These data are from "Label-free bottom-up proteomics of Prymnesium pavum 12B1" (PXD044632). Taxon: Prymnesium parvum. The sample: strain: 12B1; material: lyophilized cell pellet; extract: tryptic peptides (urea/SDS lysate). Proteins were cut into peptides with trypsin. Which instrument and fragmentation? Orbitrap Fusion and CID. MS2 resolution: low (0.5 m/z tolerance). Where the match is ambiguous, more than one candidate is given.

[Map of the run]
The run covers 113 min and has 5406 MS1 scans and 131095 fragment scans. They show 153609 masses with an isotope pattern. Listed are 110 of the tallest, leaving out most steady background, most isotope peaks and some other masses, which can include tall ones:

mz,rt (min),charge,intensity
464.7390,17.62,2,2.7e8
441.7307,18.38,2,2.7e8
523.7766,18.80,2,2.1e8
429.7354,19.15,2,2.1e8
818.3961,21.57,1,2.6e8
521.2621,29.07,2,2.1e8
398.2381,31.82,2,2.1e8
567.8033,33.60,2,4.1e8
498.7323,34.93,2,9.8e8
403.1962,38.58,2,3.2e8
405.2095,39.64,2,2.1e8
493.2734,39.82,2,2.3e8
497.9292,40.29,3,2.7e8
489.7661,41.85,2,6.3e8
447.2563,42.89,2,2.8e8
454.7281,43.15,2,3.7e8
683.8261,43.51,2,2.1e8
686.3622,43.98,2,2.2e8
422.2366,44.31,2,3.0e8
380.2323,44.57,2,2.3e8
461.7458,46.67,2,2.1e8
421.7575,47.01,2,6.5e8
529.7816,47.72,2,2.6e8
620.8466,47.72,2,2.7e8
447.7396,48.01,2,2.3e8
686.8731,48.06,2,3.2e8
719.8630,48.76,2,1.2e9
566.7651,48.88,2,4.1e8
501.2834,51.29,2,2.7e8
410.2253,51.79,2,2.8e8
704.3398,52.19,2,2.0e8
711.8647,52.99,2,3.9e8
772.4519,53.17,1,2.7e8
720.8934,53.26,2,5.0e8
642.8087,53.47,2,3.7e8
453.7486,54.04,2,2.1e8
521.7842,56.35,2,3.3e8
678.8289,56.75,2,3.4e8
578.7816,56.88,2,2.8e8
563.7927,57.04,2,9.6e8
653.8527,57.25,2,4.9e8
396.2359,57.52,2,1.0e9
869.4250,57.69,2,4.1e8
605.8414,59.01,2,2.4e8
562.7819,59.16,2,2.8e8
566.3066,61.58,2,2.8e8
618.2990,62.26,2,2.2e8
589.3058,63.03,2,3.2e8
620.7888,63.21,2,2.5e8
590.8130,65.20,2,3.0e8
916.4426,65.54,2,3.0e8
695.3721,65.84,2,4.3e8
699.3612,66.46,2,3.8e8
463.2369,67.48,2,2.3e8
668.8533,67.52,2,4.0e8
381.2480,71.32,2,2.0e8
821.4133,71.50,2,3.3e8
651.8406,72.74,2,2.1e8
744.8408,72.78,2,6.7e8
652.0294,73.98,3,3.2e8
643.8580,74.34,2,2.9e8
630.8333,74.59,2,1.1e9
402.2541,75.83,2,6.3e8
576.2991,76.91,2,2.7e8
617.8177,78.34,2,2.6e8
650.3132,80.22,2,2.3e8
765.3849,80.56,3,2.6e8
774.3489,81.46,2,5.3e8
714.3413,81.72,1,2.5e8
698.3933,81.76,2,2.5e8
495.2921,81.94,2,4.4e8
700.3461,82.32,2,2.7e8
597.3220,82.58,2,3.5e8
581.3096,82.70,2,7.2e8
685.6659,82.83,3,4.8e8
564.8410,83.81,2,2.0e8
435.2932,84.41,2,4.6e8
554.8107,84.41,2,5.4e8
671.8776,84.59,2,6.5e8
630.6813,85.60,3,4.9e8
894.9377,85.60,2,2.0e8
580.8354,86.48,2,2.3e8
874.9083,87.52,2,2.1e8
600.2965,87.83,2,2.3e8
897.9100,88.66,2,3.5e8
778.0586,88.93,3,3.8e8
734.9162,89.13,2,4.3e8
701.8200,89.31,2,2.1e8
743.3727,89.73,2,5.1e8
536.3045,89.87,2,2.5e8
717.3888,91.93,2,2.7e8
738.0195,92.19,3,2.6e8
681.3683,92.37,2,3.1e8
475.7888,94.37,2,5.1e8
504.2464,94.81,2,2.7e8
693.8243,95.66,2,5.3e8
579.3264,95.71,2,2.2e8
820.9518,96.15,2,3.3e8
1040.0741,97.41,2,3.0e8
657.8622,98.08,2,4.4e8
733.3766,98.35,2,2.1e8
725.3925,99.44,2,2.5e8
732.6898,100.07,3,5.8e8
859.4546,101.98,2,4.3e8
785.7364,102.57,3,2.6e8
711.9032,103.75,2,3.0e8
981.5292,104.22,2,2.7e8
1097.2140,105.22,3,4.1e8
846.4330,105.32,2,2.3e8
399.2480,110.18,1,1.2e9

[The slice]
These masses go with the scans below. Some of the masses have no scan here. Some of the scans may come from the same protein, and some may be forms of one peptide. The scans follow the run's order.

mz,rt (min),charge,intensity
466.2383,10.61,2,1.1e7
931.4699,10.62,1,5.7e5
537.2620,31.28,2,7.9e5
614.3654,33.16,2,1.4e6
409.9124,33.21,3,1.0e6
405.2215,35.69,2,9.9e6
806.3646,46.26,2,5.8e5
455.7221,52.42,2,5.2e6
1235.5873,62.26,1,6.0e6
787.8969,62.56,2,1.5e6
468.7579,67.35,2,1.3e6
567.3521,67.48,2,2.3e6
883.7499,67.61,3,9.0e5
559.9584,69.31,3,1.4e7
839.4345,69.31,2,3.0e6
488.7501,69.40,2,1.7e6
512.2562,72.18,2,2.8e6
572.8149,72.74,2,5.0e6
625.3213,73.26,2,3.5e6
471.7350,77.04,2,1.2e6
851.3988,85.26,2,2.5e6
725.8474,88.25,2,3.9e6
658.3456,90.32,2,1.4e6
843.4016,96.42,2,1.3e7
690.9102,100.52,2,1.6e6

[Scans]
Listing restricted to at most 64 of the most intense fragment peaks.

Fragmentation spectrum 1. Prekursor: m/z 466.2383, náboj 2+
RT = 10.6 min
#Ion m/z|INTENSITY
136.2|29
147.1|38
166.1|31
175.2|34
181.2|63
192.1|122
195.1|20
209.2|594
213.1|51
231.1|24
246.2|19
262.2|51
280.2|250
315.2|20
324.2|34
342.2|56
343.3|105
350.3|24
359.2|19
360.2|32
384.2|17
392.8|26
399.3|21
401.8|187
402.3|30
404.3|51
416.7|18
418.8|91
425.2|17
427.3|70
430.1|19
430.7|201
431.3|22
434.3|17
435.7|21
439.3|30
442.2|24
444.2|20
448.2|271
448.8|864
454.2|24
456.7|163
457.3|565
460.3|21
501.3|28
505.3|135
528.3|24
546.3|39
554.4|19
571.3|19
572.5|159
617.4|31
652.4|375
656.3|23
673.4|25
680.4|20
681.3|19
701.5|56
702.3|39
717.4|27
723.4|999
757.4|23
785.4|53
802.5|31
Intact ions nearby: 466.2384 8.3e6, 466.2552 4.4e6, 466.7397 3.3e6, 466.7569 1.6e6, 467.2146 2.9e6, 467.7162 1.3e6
Shortlist:
1. AHAFTSAAR | 99%
Protein: Large ribosomal subunit protein uL15/eL18 domain-containing protein (AB1Y20_007127, A0AB34J2S0)
Fragment annotation: y_7 723.4, b_2 209.2, prec-H2O(2+) 457.3, y_6 652.4, b_3 280.2, y_8(2+) 430.7, y_5 505.3, b_2-NH3 192.1, b_4 427.3, a_2 181.2, b_3-H2O 262.2, y_4 404.3, y_1 175.2, b_5 528.3, b_8 757.4, a_4 399.3, y_2 246.2

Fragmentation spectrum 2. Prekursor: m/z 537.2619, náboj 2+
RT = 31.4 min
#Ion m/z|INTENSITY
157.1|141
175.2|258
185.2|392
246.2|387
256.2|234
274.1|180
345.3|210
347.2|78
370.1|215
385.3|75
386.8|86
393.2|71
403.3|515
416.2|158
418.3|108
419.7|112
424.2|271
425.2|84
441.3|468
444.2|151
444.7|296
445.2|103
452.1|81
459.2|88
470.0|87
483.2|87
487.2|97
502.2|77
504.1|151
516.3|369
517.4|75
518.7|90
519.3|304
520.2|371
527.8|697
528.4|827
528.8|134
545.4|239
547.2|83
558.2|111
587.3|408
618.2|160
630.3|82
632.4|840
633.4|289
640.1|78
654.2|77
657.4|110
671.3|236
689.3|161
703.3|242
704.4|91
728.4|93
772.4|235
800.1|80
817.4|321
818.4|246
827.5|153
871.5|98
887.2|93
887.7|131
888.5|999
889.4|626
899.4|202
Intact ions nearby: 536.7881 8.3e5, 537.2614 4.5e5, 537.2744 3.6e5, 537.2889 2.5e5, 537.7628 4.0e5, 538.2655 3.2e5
Shortlist:
1. GEDGQAIEVR | 99%
Protein: J domain-containing protein (AB1Y20_010613, A0AB34IRW8)
Fragment annotation: prec-H2O(2+) 528.4, y_3 403.3, y_5 587.3, y_4 516.3, y_1 175.2, b_7 671.3, y_7 772.4, y_2-H2O 256.2, b_9 899.4, a_3 or y_2 274.1, y_8(2+) 444.2, y_1-H2O 157.1, b_6 558.2, a_9 871.5, b_5 487.2, a_5 459.2, y_7(2+) 386.8, b_7-NH3 654.2, y_4 isotope 517.4, y_3-H2O 385.3

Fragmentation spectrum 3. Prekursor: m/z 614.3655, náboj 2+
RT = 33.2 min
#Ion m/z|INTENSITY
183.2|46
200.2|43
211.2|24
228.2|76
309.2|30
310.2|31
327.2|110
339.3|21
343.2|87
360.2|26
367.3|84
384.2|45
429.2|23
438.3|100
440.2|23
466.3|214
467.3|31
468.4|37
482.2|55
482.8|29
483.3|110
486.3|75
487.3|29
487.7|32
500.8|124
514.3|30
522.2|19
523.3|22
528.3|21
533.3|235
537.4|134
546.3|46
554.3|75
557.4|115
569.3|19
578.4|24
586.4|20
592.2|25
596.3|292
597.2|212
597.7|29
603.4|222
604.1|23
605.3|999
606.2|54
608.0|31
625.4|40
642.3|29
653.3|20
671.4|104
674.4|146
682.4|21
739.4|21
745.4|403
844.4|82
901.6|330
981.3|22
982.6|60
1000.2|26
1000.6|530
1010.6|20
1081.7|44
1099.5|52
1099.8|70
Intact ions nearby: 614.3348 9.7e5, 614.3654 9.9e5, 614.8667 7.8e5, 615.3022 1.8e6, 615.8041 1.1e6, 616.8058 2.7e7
Shortlist:
1. KVVGGTEPLTVK | 99%
Protein: Large ribosomal subunit protein uL15/eL18 domain-containing protein (AB1Y20_007127, A0AB34J2S0)
Fragment annotation: prec-H2O(2+) 605.3, y_10 1000.6, y_9 901.6, y_10(2+) 500.8, y_5 557.4, b_3 327.2, b_7 671.4, b_4-NH3 367.3, y_8 844.4, y_11 1099.8, b_4 384.2, a_2 200.2, b_3-NH3 310.2, b_3-H2O 309.2, b_2-NH3 211.2

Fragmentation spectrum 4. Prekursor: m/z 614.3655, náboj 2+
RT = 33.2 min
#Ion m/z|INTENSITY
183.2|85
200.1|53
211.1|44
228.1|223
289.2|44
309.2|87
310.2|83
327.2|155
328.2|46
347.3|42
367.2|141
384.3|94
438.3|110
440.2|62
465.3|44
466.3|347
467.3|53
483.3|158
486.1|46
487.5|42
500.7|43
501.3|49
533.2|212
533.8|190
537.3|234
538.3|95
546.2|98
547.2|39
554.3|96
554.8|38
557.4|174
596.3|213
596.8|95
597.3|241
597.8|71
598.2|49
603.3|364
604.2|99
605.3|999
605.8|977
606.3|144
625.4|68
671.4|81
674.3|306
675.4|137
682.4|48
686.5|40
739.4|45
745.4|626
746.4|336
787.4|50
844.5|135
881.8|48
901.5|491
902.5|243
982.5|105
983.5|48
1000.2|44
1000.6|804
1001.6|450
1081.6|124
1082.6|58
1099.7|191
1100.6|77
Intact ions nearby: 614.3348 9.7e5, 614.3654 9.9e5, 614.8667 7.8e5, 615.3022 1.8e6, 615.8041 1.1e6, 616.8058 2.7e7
The same precursor as scan 3 and at about the same time. Shared peaks include scan 3's b_4, b_7, y_5, y_8, y_9, y_10, y_10(2+) and y_11.
Shortlist:
1. KVVGGTEPLTVK | 99%
Protein: Large ribosomal subunit protein uL15/eL18 domain-containing protein (AB1Y20_007127, A0AB34J2S0)
Fragment annotation: prec-H2O(2+) 605.3, y_10 1000.6, y_9 901.5, y_10 isotope 1001.6, y_9 isotope 902.5, b_2 228.1, y_11 1099.7, y_5 557.4, b_3 327.2, b_4-NH3 367.2, y_8 844.5, b_11 1081.6, b_10 982.5, b_4 384.3, b_3-H2O 309.2, b_7 671.4, y_11 isotope 1100.6, a_2 200.1, y_7 787.4, b_2-NH3 211.1, y_10(2+) 500.7, y_3 347.3, y_6 686.5

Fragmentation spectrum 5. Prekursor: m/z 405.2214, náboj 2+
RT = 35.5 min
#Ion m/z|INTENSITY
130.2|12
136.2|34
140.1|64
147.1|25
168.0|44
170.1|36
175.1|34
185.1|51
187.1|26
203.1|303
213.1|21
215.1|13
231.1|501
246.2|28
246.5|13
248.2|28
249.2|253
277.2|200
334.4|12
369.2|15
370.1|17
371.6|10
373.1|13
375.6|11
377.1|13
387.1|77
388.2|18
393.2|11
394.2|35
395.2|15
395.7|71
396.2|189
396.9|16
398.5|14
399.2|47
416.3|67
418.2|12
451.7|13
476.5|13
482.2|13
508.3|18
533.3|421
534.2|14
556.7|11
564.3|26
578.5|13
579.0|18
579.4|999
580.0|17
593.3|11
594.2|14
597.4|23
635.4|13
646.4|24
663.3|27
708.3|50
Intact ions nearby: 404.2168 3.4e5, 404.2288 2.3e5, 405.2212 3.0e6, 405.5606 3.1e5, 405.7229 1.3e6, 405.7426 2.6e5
Shortlist:
1. TEYGIVK | 80%
Protein: Large ribosomal subunit protein uL15/eL18 domain-containing protein (AB1Y20_007127, A0AB34J2S0), if the peptide is right
Fragment annotation: y_5 579.4, b_2 231.1, a_2 203.1, prec-H2O(2+) 396.2, y_4 416.3, y_6 708.3, y_4-NH3 399.2, b_3 394.2, imm. Y 136.2, y_2 246.2, b_6 663.3, b_5 564.3, y_1 147.1, b_2-H2O 213.1

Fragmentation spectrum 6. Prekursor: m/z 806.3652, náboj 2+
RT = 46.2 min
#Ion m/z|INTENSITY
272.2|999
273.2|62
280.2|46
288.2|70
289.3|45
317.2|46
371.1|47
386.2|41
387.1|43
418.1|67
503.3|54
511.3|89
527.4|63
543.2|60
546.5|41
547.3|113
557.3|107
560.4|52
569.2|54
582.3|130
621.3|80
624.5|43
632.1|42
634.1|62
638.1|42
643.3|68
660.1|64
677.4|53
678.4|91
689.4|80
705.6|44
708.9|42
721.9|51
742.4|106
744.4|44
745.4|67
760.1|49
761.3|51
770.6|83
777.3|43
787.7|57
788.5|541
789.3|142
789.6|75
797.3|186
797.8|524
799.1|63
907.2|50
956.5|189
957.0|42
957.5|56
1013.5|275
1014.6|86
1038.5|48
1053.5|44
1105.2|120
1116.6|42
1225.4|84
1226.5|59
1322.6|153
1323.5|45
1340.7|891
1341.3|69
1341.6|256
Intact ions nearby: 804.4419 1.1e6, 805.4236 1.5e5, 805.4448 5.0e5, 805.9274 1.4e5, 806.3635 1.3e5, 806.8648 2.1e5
Shortlist:
1. QGGGGGGGAGPGGGMGIDPR | 90%
Protein: J domain-containing protein (AB1Y20_010613, A0AB34IRW8)
Fragment annotation: y_2 272.2, b_18 1340.7, y_11 1013.5, y_10 956.5, prec-H2O(2+) 797.3, b_18-H2O 1322.6, b_9-NH3 582.3, y_5 557.3, y_19(2+) 742.4, b_8-NH3 511.3, y_11 isotope 1014.6, b_17 1225.4, y_7 745.4, b_17 isotope 1226.5, b_15-NH3 1038.5, y_3 387.1, a_6 386.2

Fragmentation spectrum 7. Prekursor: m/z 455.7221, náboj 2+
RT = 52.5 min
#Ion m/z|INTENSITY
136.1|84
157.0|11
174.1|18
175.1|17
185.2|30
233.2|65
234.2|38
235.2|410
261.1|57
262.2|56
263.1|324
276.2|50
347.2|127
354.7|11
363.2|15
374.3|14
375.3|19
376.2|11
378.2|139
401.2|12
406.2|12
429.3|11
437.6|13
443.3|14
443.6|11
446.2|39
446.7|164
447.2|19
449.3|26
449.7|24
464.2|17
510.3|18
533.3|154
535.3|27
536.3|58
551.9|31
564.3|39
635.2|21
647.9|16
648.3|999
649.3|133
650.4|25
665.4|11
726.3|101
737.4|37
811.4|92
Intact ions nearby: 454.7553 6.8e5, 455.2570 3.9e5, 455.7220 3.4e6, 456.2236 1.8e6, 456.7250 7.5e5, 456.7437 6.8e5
Shortlist:
1. VYDWATR | 99%
Protein: Large ribosomal subunit protein uL15/eL18 domain-containing protein (AB1Y20_007127, A0AB34J2S0)
Fragment annotation: y_5 648.3, a_2 235.2, b_2 263.1, prec-H2O(2+) 446.7, y_4 533.3, b_3 378.2, y_5 isotope 649.3, y_3 347.2, y_6 811.4, imm. Y 136.1, a_4 536.3, y_2 276.2, b_4 564.3, b_5 635.2

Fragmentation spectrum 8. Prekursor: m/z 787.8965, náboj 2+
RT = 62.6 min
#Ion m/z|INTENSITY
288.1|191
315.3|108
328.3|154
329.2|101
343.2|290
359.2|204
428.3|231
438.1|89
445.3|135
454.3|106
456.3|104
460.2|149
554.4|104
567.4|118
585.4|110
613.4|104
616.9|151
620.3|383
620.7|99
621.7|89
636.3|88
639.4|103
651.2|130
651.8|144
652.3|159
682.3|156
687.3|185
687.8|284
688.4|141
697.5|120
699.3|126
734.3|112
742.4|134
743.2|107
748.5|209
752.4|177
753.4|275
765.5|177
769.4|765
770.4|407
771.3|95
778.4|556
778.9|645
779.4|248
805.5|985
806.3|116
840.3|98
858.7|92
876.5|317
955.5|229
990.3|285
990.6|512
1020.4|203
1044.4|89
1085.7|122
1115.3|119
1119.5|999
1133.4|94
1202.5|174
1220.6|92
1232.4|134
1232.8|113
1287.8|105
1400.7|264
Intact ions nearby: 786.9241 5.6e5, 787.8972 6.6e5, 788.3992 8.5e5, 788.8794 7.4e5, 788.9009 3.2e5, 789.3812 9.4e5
Shortlist:
1. LSAAIENAGQC(cam)TALR | 99%
Protein: Uncharacterized protein (AB1Y20_018837, A0AB34JSH0)
Fragment annotation: y_10 1119.5, y_7 805.5, prec-H2O(2+) 778.9, y_9 990.6, y_5 620.3, y_8 876.5, b_4 343.2, y_13(2+) 687.8, b_8-NH3 753.4, b_14 1400.7, a_5 428.3, b_10 955.5, y_6 748.5, y_3 359.2, y_2 288.1, b_8-H2O 752.4, y_12(2+) 652.3, b_7-NH3 682.3, y_11(2+) 616.9, y_4 460.2, b_7 699.3, b_6-H2O 567.4, y_7 isotope 806.3, b_6 585.4, a_4 315.3, b_5 456.3

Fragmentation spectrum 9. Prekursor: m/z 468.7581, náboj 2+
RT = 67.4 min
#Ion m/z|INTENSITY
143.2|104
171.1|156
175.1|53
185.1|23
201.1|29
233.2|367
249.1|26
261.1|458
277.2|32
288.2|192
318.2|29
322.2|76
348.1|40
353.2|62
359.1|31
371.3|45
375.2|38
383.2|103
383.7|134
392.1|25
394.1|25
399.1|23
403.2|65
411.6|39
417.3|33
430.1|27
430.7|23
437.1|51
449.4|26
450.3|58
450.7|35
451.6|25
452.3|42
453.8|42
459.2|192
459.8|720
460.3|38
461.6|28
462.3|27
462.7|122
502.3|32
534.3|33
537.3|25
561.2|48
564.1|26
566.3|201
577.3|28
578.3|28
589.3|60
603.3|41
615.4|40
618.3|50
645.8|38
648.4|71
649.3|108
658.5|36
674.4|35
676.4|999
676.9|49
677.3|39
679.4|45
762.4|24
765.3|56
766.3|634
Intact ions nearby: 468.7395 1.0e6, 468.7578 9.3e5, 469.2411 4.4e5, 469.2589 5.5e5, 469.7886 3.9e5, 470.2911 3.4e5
Shortlist:
1. FLSSVDLR | 99%
Protein: DUF6815 domain-containing protein (AB1Y20_004467, A0AB34IWH6)
Fragment annotation: y_6 676.4, prec-H2O(2+) 459.8, b_2 261.1, a_2 233.2, y_2 288.2, b_6 649.3, y_3 403.2, y_5 589.3, y_1 175.1, b_3 348.1, b_5 534.3, y_4 502.3, b_7 762.4

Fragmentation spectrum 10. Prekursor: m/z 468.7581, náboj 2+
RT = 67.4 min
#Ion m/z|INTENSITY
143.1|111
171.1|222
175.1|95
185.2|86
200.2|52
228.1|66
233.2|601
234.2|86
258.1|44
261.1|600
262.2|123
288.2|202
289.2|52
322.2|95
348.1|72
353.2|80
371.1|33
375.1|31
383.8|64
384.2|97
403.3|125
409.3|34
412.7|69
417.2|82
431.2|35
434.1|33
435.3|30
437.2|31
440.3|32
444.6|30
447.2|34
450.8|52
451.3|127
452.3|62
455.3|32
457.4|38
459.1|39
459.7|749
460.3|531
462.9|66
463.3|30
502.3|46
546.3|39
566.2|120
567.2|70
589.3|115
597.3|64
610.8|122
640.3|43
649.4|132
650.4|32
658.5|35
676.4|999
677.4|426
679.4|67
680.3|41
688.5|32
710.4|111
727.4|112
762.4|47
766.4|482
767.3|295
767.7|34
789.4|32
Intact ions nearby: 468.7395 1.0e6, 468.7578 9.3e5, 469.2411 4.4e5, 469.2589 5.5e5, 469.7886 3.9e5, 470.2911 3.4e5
The same precursor as scan 9 and at about the same time. The peaks in common include scan 9's b_6, b_7, y_1, y_2, y_3, y_4, y_5 and y_6.
Shortlist:
1. FLSSVDLR | 99%
Protein: DUF6815 domain-containing protein (AB1Y20_004467, A0AB34IWH6)
Fragment annotation: y_6 676.4, prec-H2O(2+) 459.7, a_2 233.2, b_2 261.1, y_6 isotope 677.4, y_2 288.2, b_6 649.4, y_3 403.3, y_5 589.3, y_1 175.1, b_4-H2O 417.2, b_3 348.1, b_7 762.4, y_4 502.3, b_6 isotope 650.4, b_4 435.3

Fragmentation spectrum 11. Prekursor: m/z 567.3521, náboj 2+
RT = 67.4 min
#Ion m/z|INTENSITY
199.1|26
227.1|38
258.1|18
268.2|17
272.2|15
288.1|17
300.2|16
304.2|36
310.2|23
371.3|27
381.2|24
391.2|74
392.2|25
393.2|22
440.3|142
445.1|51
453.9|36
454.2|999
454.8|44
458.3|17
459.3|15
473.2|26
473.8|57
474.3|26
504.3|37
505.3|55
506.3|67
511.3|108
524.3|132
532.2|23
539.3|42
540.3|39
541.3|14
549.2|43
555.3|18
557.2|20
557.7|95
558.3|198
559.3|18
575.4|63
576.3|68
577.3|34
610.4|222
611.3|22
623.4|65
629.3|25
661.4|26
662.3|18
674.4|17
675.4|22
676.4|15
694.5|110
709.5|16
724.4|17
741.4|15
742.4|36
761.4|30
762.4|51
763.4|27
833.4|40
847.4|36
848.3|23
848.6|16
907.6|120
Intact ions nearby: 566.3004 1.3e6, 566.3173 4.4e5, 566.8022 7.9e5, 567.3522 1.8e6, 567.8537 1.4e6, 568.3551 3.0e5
Shortlist:
1. LLPTVVAPAPR | 99%
Protein: J domain-containing protein (AB1Y20_010613, A0AB34IRW8)
Fragment annotation: y_9(2+) 454.2, y_6 610.4, prec-H2O(2+) 558.3, y_4 440.3, b_5 524.3, y_9 907.6, b_7 694.5, y_5 511.3, b_5-H2O 506.3, b_6 623.4, b_2 227.1, a_2 199.1, y_6 isotope 611.3, y_2 272.2

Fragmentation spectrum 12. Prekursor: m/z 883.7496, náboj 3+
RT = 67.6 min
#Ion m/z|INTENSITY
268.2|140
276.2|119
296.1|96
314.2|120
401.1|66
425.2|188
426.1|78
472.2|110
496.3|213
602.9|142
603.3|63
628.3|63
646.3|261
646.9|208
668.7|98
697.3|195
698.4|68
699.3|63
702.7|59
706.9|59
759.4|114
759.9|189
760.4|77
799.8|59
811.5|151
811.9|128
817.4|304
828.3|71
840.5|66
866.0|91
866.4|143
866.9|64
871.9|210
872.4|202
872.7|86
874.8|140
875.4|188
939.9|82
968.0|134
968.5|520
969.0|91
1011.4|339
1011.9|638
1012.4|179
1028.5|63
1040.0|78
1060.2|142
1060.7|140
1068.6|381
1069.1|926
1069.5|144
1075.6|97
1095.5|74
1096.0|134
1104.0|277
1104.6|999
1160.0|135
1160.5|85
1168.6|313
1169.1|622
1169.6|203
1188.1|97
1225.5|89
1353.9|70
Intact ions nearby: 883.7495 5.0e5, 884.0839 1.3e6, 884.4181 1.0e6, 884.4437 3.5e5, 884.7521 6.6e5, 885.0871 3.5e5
Shortlist:
1. EAIEANSGTC(cam)VLLSPTTNRPM(ox)DEK | 99%
Protein: Large ribosomal subunit protein uL15/eL18 domain-containing protein (AB1Y20_007127, A0AB34J2S0)
Fragment annotation: y_18(2+) 1011.9, y_19(2+) 1068.6, y_21(2+) 1168.6, y_22(3+) 817.4, y_20(2+) 1104.0, b_5-H2O 496.3, b_7-H2O 697.3, b_4-H2O 425.2, y_10(2+) 602.9, y_17(2+) 968.0, b_3 314.2, y_2 276.2, y_13(2+) 759.4, b_3-H2O 296.1, y_22(2+) 1225.5, y_16(2+) 939.9, b_6 628.3, y_12(2+) 702.7

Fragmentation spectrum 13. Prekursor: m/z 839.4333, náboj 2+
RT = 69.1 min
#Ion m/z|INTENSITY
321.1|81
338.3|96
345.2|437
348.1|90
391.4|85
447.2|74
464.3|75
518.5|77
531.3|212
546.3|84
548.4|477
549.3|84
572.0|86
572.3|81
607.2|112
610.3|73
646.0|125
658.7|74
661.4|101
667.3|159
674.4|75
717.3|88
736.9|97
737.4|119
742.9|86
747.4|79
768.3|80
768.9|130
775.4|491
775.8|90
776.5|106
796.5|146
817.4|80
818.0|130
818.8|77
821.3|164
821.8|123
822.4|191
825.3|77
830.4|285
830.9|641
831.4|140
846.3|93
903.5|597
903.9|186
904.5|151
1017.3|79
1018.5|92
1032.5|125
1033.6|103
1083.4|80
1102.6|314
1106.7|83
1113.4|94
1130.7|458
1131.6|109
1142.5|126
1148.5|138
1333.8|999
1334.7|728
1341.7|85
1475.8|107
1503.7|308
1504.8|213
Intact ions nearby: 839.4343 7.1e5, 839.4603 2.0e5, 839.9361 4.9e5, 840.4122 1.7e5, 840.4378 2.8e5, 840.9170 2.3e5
Shortlist:
1. STRPGFEGGQIPLYR | 99%
Protein: Large ribosomal subunit protein uL15/eL18 domain-containing protein (AB1Y20_007127, A0AB34J2S0)
Fragment annotation: y_12 1333.8, y_12 isotope 1334.7, prec-H2O(2+) 830.9, y_8 903.5, b_7 775.4, y_4 548.4, b_11 1130.7, b_3 345.2, b_14 1503.7, b_14 isotope 1504.8, y_4-NH3 531.3, y_12(2+) 667.3, y_9 1032.5, b_11 isotope 1131.6, y_9 isotope 1033.6, y_5 661.4, y_2 338.3, b_11-NH3 1113.4, y_7 846.3, y_4 isotope 549.3, y_2-NH3 321.1, b_10 1017.3, a_7 747.4

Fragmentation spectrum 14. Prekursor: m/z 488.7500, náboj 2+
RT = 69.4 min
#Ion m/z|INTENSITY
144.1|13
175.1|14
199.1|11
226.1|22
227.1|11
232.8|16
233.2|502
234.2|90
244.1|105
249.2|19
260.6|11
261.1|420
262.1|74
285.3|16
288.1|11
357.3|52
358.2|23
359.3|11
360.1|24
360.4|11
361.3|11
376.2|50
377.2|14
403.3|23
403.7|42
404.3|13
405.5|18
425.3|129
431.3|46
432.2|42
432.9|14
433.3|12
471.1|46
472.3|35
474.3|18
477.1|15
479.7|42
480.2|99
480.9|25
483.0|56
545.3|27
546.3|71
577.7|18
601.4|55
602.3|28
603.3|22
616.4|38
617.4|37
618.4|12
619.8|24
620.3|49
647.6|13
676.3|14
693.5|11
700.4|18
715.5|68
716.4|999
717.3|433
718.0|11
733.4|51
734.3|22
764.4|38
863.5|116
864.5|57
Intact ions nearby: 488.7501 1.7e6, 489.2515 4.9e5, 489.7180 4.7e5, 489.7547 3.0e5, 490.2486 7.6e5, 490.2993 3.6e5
Shortlist:
1. LFDEDLPK | 99%
Protein: DUF6815 domain-containing protein (AB1Y20_004467, A0AB34IWH6)
Fragment annotation: y_6 716.4, a_2 233.2, y_6 isotope 717.3, b_2 261.1, y_7 863.5, y_2 244.1, y_7 isotope 864.5, y_5 601.4, y_3 357.3, b_6 733.4, b_3 376.2, b_5 620.3, prec-H2O(2+) 479.7, y_2-H2O 226.1, b_6 isotope 734.3, b_3 isotope 377.2

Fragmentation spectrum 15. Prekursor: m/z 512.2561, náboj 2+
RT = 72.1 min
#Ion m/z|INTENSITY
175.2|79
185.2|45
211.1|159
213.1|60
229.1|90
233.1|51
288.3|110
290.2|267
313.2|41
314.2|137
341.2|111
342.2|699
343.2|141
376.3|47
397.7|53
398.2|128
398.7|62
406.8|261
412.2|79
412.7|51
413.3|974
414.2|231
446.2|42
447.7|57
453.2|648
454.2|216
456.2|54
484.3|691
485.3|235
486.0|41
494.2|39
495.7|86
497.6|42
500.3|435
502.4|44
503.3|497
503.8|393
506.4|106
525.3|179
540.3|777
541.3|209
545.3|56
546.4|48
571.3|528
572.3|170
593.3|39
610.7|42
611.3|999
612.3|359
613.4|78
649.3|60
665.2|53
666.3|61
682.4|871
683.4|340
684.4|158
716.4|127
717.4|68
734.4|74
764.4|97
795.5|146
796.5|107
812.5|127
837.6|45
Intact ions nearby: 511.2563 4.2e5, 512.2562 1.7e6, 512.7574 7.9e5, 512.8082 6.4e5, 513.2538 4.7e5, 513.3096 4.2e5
Shortlist:
1. (ac)-SVIAASYDR | 99%
Protein: Uncharacterized protein (AB1Y20_007010, A0AB34J0L7)
Fragment annotation: y_5 611.3, b_4 413.3, y_6 682.4, y_4 540.3, b_3 342.2, b_5 484.3, y_3 453.2, b_6 571.3, prec-H2O(2+) 503.3, y_5 isotope 612.3, y_6 isotope 683.4, y_2 290.2, b_5 isotope 485.3, b_4 isotope 414.2, y_3 isotope 454.2, y_4 isotope 541.3, b_6 isotope 572.3, b_2-H2O 211.1, y_7 795.5, a_3 314.2, y_7(2+) 398.2, b_7-H2O 716.4, b_2 229.1, y_1 175.2, b_7 734.4, b_7-H2O isotope 717.4, y_8(2+) 447.7, y_5-H2O 593.3

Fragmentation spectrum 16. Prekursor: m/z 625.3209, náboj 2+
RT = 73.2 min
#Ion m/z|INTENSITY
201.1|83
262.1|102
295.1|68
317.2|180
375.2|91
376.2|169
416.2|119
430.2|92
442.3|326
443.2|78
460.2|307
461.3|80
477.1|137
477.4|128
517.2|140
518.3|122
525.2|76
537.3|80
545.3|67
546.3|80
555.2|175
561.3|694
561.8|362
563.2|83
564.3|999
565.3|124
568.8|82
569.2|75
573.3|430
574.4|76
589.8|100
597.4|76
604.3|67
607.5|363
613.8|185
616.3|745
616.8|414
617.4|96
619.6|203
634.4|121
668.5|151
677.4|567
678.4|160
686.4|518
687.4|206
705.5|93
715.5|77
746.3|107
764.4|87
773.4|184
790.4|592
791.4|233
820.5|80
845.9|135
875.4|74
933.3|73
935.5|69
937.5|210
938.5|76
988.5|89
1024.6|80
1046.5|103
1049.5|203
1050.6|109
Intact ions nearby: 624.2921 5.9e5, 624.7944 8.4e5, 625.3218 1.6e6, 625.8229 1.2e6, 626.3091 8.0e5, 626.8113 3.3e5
Shortlist:
1. AGPSFLLSTNDK | 99%
Protein: Serine/threonine-protein phosphatase 2A 55 kDa regulatory subunit B (AB1Y20_015080, A0AB34K0D0)
Fragment annotation: y_5 564.3, prec-H2O(2+) 616.3, y_10(2+) 561.3, y_7 790.4, y_6 677.4, b_7 686.4, b_6 573.3, b_5-H2O 442.3, b_5 460.2, y_7 isotope 791.4, y_8 937.5, b_7 isotope 687.4, b_8 773.4, b_6-H2O 555.2, y_3 376.2, y_6 isotope 678.4, b_7-H2O 668.5, y_5 isotope 565.3, y_2 262.1, y_11(2+) 589.8, b_10 988.5, y_9 1024.6, b_5 isotope 461.3, y_5-H2O 546.3, y_8 isotope 938.5, b_6 isotope 574.4, b_4-H2O 295.1, a_6 545.3

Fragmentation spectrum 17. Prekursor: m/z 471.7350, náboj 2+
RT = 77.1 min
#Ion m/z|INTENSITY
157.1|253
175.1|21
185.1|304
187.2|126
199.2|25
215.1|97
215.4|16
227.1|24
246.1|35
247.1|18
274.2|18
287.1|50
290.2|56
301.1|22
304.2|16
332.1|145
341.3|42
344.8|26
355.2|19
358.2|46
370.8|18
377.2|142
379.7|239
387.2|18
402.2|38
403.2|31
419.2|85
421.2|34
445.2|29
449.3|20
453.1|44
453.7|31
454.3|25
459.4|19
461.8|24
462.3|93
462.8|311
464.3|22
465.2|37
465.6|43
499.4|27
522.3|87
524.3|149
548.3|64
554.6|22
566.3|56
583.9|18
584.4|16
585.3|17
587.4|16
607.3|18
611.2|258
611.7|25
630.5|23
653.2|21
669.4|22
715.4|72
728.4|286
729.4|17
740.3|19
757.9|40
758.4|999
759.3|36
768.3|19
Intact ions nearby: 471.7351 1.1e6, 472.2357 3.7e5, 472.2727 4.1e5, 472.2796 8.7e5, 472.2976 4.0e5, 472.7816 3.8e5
Shortlist:
1. AIFSFSDR | 99%
Protein: Methyltransferase type 11 domain-containing protein (AB1Y20_018086, A0AB34JNU3)
Fragment annotation: y_6 758.4, prec-H2O(2+) 462.8, b_2 185.1, y_5 611.2, a_2 or y_1-H2O 157.1, y_6(2+) 379.7, y_4 524.3, b_3 332.1, y_3 377.2, b_4 419.2, b_5-H2O 548.3, y_2 290.2, b_5 566.3, y_6 isotope 759.3, y_1 175.1, b_6 653.2

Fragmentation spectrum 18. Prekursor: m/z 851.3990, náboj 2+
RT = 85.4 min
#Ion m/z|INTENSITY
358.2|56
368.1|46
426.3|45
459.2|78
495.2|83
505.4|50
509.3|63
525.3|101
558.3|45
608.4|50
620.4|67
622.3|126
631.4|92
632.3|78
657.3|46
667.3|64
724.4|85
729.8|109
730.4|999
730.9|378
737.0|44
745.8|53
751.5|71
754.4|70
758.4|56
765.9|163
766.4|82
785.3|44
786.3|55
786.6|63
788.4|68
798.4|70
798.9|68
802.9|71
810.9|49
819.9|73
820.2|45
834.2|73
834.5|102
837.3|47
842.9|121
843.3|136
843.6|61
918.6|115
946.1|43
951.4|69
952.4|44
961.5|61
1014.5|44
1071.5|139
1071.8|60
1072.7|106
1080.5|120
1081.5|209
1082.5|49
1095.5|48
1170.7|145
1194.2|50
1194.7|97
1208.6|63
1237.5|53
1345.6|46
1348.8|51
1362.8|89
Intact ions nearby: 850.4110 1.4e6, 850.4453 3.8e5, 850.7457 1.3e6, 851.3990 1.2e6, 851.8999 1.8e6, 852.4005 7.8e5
Shortlist:
1. GDAPPALEDLDLSNM(ox)K | 90%
Protein: Large ribosomal subunit protein uL15/eL18 domain-containing protein (AB1Y20_007127, A0AB34J2S0)
Fragment annotation: prec-NH3(2+) 843.3, b_7 622.3, y_9 1080.5, y_13(2+) 729.8, y_4 495.2, b_8 751.5, b_6 509.3, b_10-H2O 961.5, y_5 608.4

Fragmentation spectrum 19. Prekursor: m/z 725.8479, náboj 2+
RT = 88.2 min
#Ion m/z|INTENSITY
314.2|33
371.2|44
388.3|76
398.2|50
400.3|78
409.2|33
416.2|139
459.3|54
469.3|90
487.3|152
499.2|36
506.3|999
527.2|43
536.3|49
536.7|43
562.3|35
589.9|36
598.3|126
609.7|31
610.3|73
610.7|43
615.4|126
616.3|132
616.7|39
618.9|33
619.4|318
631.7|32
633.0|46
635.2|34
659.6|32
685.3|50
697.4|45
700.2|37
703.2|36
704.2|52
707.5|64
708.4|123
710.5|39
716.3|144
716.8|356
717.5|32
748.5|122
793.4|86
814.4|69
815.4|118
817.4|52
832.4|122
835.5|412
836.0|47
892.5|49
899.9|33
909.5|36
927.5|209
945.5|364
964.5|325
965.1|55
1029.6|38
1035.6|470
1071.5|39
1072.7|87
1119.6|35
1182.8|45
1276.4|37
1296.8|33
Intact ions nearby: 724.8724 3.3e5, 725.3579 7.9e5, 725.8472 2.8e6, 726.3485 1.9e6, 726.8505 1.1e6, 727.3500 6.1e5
Shortlist:
1. GPGGFAESELPSFR | 99%
Protein: Uncharacterized protein (AB1Y20_007010, A0AB34J0L7)
Fragment annotation: y_4 506.3, y_9 1035.6, y_7 835.5, b_10 945.5, prec-H2O(2+) 716.8, y_8 964.5, y_5 619.4, b_10-H2O 927.5, b_6 487.3, b_5 416.2, b_7 616.3, b_7-H2O 598.3, y_6 748.5, b_9 832.4, b_9-NH3 815.4, b_6-H2O 469.3, a_5 388.3, b_9-H2O 814.4, a_6 459.3, y_7-H2O 817.4, b_8-H2O 685.3, b_5-H2O 398.2, y_13(2+) 697.4, b_8 703.2, y_3 409.2

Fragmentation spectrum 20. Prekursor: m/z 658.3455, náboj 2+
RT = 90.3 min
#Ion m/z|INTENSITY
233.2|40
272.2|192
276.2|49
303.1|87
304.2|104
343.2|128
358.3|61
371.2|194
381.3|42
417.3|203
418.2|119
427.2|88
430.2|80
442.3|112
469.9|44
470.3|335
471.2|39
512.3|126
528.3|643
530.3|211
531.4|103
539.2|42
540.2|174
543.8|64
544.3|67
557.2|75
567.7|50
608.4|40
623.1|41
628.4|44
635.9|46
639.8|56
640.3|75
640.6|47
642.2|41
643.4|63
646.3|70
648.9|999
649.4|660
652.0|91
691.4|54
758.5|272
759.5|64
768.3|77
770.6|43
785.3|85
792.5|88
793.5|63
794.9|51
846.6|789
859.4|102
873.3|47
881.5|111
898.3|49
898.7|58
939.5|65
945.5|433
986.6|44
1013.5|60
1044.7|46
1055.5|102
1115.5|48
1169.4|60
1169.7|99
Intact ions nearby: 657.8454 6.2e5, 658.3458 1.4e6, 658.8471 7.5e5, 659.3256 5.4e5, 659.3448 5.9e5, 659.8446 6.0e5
Shortlist:
1. VGDVVWEIDGVK | 99%
Protein: J domain-containing protein (AB1Y20_010613, A0AB34IRW8)
Fragment annotation: prec-H2O(2+) 648.9, y_7 846.6, y_8 945.5, b_5 470.3, b_4 371.2, b_3 272.2, a_4 343.2, a_5 442.3, y_5 531.4, b_11 1169.7, y_3 303.1, b_7 785.3, y_6-NH3 643.4, b_9 1013.5, y_9 1044.7, a_6 628.4, b_5 isotope 471.2

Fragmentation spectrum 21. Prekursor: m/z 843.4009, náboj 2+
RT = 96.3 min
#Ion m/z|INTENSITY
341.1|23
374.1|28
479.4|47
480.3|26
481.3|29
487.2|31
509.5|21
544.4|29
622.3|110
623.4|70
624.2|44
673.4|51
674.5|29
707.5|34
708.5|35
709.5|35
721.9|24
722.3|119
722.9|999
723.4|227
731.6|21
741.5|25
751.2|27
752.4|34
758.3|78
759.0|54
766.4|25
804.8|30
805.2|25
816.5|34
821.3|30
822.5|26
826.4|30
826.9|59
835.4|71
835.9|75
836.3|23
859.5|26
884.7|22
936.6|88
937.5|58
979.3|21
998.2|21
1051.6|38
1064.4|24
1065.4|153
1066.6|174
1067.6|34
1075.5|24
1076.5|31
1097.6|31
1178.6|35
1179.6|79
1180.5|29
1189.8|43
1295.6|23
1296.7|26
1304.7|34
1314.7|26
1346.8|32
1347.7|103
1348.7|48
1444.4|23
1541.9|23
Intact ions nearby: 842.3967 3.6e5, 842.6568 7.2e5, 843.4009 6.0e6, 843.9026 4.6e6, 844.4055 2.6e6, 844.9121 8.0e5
Compared with scan 18, the neutral mass is about 16.00 Da lighter. The peaks in common include that scan's b_7. Shifted by that mass, divided by the ion's charge: scan 18's y_4 to 479.4, y_9 to 1064.4, y_13(2+) to 722.3.
Shortlist:
1. GDAPPALEDLDLSNMK | 90%
Protein: Large ribosomal subunit protein uL15/eL18 domain-containing protein (AB1Y20_007127, A0AB34J2S0)
Fragment annotation: a_8 723.4, a_11 1066.6, y_13(2+) 722.3, b_7 622.3, a_12 1179.6, y_12(2+) 673.4, y_4 479.4, y_6 707.5, b_11-H2O 1076.5, a_6 481.3, y_3-H2O 374.1, y_9 1064.4, b_4 341.1

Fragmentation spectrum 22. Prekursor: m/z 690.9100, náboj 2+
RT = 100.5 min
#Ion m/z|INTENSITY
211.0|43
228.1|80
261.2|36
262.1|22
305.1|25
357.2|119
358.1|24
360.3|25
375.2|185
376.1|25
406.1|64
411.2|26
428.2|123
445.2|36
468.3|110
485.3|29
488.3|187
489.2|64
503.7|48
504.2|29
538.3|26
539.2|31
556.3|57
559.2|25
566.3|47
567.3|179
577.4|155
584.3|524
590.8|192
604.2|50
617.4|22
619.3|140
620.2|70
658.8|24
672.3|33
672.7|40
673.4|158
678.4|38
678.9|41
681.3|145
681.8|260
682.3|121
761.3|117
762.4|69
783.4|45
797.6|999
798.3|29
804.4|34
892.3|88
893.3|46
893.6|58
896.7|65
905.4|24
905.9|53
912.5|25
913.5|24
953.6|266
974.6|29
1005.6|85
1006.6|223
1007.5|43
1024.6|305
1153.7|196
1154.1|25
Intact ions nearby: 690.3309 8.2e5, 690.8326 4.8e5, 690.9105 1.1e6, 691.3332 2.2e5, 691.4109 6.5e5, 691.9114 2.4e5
Shortlist:
1. NLEAGVPLVILSR | 99%
Protein: Uncharacterized protein (AB1Y20_018837, A0AB34JSH0)
Fragment annotation: y_7 797.6, b_6 584.3, y_10 1024.6, y_9 953.6, prec-H2O(2+) 681.8, b_10 1006.6, y_11 1153.7, y_4 488.3, y_3 375.2, b_6-NH3 567.3, y_11(2+) 577.4, b_7 681.3, b_4 428.2, b_3 357.2, b_5-NH3 or y_9-H2O(2+) 468.3, b_2 228.1, y_8 896.7, y_4 isotope 489.2, b_9 893.6, a_6 556.3, b_6-H2O 566.3, b_5 485.3, b_4-NH3 411.2, y_3 isotope 376.1, b_3 isotope 358.1, y_2 262.1

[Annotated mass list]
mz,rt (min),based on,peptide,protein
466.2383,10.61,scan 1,AHAFTSAAR,Large ribosomal subunit protein uL15/eL18 domain-containing protein (A0AB34J2S0)
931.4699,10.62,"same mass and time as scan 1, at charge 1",AHAFTSAAR,Large ribosomal subunit protein uL15/eL18 domain-containing protein (A0AB34J2S0)
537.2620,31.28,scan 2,GEDGQAIEVR,J domain-containing protein (A0AB34IRW8)
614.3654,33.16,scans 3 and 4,KVVGGTEPLTVK,Large ribosomal subunit protein uL15/eL18 domain-containing protein (A0AB34J2S0)
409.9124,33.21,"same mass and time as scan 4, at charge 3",KVVGGTEPLTVK,Large ribosomal subunit protein uL15/eL18 domain-containing protein (A0AB34J2S0)
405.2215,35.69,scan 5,TEYGIVK (uncertain),"Large ribosomal subunit protein uL15/eL18 domain-containing protein (A0AB34J2S0), if the peptide is right"
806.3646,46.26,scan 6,QGGGGGGGAGPGGGMGIDPR,J domain-containing protein (A0AB34IRW8)
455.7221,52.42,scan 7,VYDWATR,Large ribosomal subunit protein uL15/eL18 domain-containing protein (A0AB34J2S0)
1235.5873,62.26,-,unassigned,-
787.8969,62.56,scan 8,LSAAIENAGQC(cam)TALR,Uncharacterized protein (A0AB34JSH0)
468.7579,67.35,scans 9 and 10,FLSSVDLR,DUF6815 domain-containing protein (A0AB34IWH6)
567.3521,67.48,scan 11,LLPTVVAPAPR,J domain-containing protein (A0AB34IRW8)
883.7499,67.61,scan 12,EAIEANSGTC(cam)VLLSPTTNRPM(ox)DEK,Large ribosomal subunit protein uL15/eL18 domain-containing protein (A0AB34J2S0)
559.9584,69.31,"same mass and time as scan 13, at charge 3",STRPGFEGGQIPLYR,Large ribosomal subunit protein uL15/eL18 domain-containing protein (A0AB34J2S0)
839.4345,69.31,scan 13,STRPGFEGGQIPLYR,Large ribosomal subunit protein uL15/eL18 domain-containing protein (A0AB34J2S0)
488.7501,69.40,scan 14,LFDEDLPK,DUF6815 domain-containing protein (A0AB34IWH6)
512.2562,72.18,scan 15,(ac)-SVIAASYDR,Uncharacterized protein (A0AB34J0L7)
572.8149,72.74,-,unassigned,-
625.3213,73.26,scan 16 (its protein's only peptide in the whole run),AGPSFLLSTNDK,Serine/threonine-protein phosphatase 2A 55 kDa regulatory subunit B (A0AB34K0D0) (rests on one peptide)
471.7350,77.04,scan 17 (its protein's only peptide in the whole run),AIFSFSDR,Methyltransferase type 11 domain-containing protein (A0AB34JNU3) (rests on one peptide)
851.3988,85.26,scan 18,GDAPPALEDLDLSNM(ox)K,Large ribosomal subunit protein uL15/eL18 domain-containing protein (A0AB34J2S0)
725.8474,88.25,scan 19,GPGGFAESELPSFR,Uncharacterized protein (A0AB34J0L7)
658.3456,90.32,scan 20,VGDVVWEIDGVK,J domain-containing protein (A0AB34IRW8)
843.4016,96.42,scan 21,GDAPPALEDLDLSNMK,Large ribosomal subunit protein uL15/eL18 domain-containing protein (A0AB34J2S0)
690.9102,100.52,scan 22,NLEAGVPLVILSR,Uncharacterized protein (A0AB34JSH0)

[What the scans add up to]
- Scans 1, 3, 4, 7, 12, 13, 18 and 21: 6 peptides of Large ribosomal subunit protein uL15/eL18 domain-containing protein (AB1Y20_007127, A0AB34J2S0). These scans cover residues 40-62, 100-114, 170-181 and 187-219 of its 228 residues. Scan 5 may belong here too.
- Scans 2, 6, 11 and 20: 4 peptides of J domain-containing protein (AB1Y20_010613, A0AB34IRW8). These scans cover residues 119-138, 235-246, 273-282 and 349-359 of its 429 residues.
- Scans 8 and 22: 2 peptides of Uncharacterized protein (AB1Y20_018837, A0AB34JSH0). These scans cover residues 215-227 and 322-336 of its 718 residues.
- Scans 9, 10 and 14: 2 peptides of DUF6815 domain-containing protein (AB1Y20_004467, A0AB34IWH6). These scans cover residues 13-20 and 382-389 of its 901 residues.
- Scans 15 and 19: 2 peptides of Uncharacterized protein (AB1Y20_007010, A0AB34J0L7). These scans cover residues 2-10 and 137-150 of its 187 residues.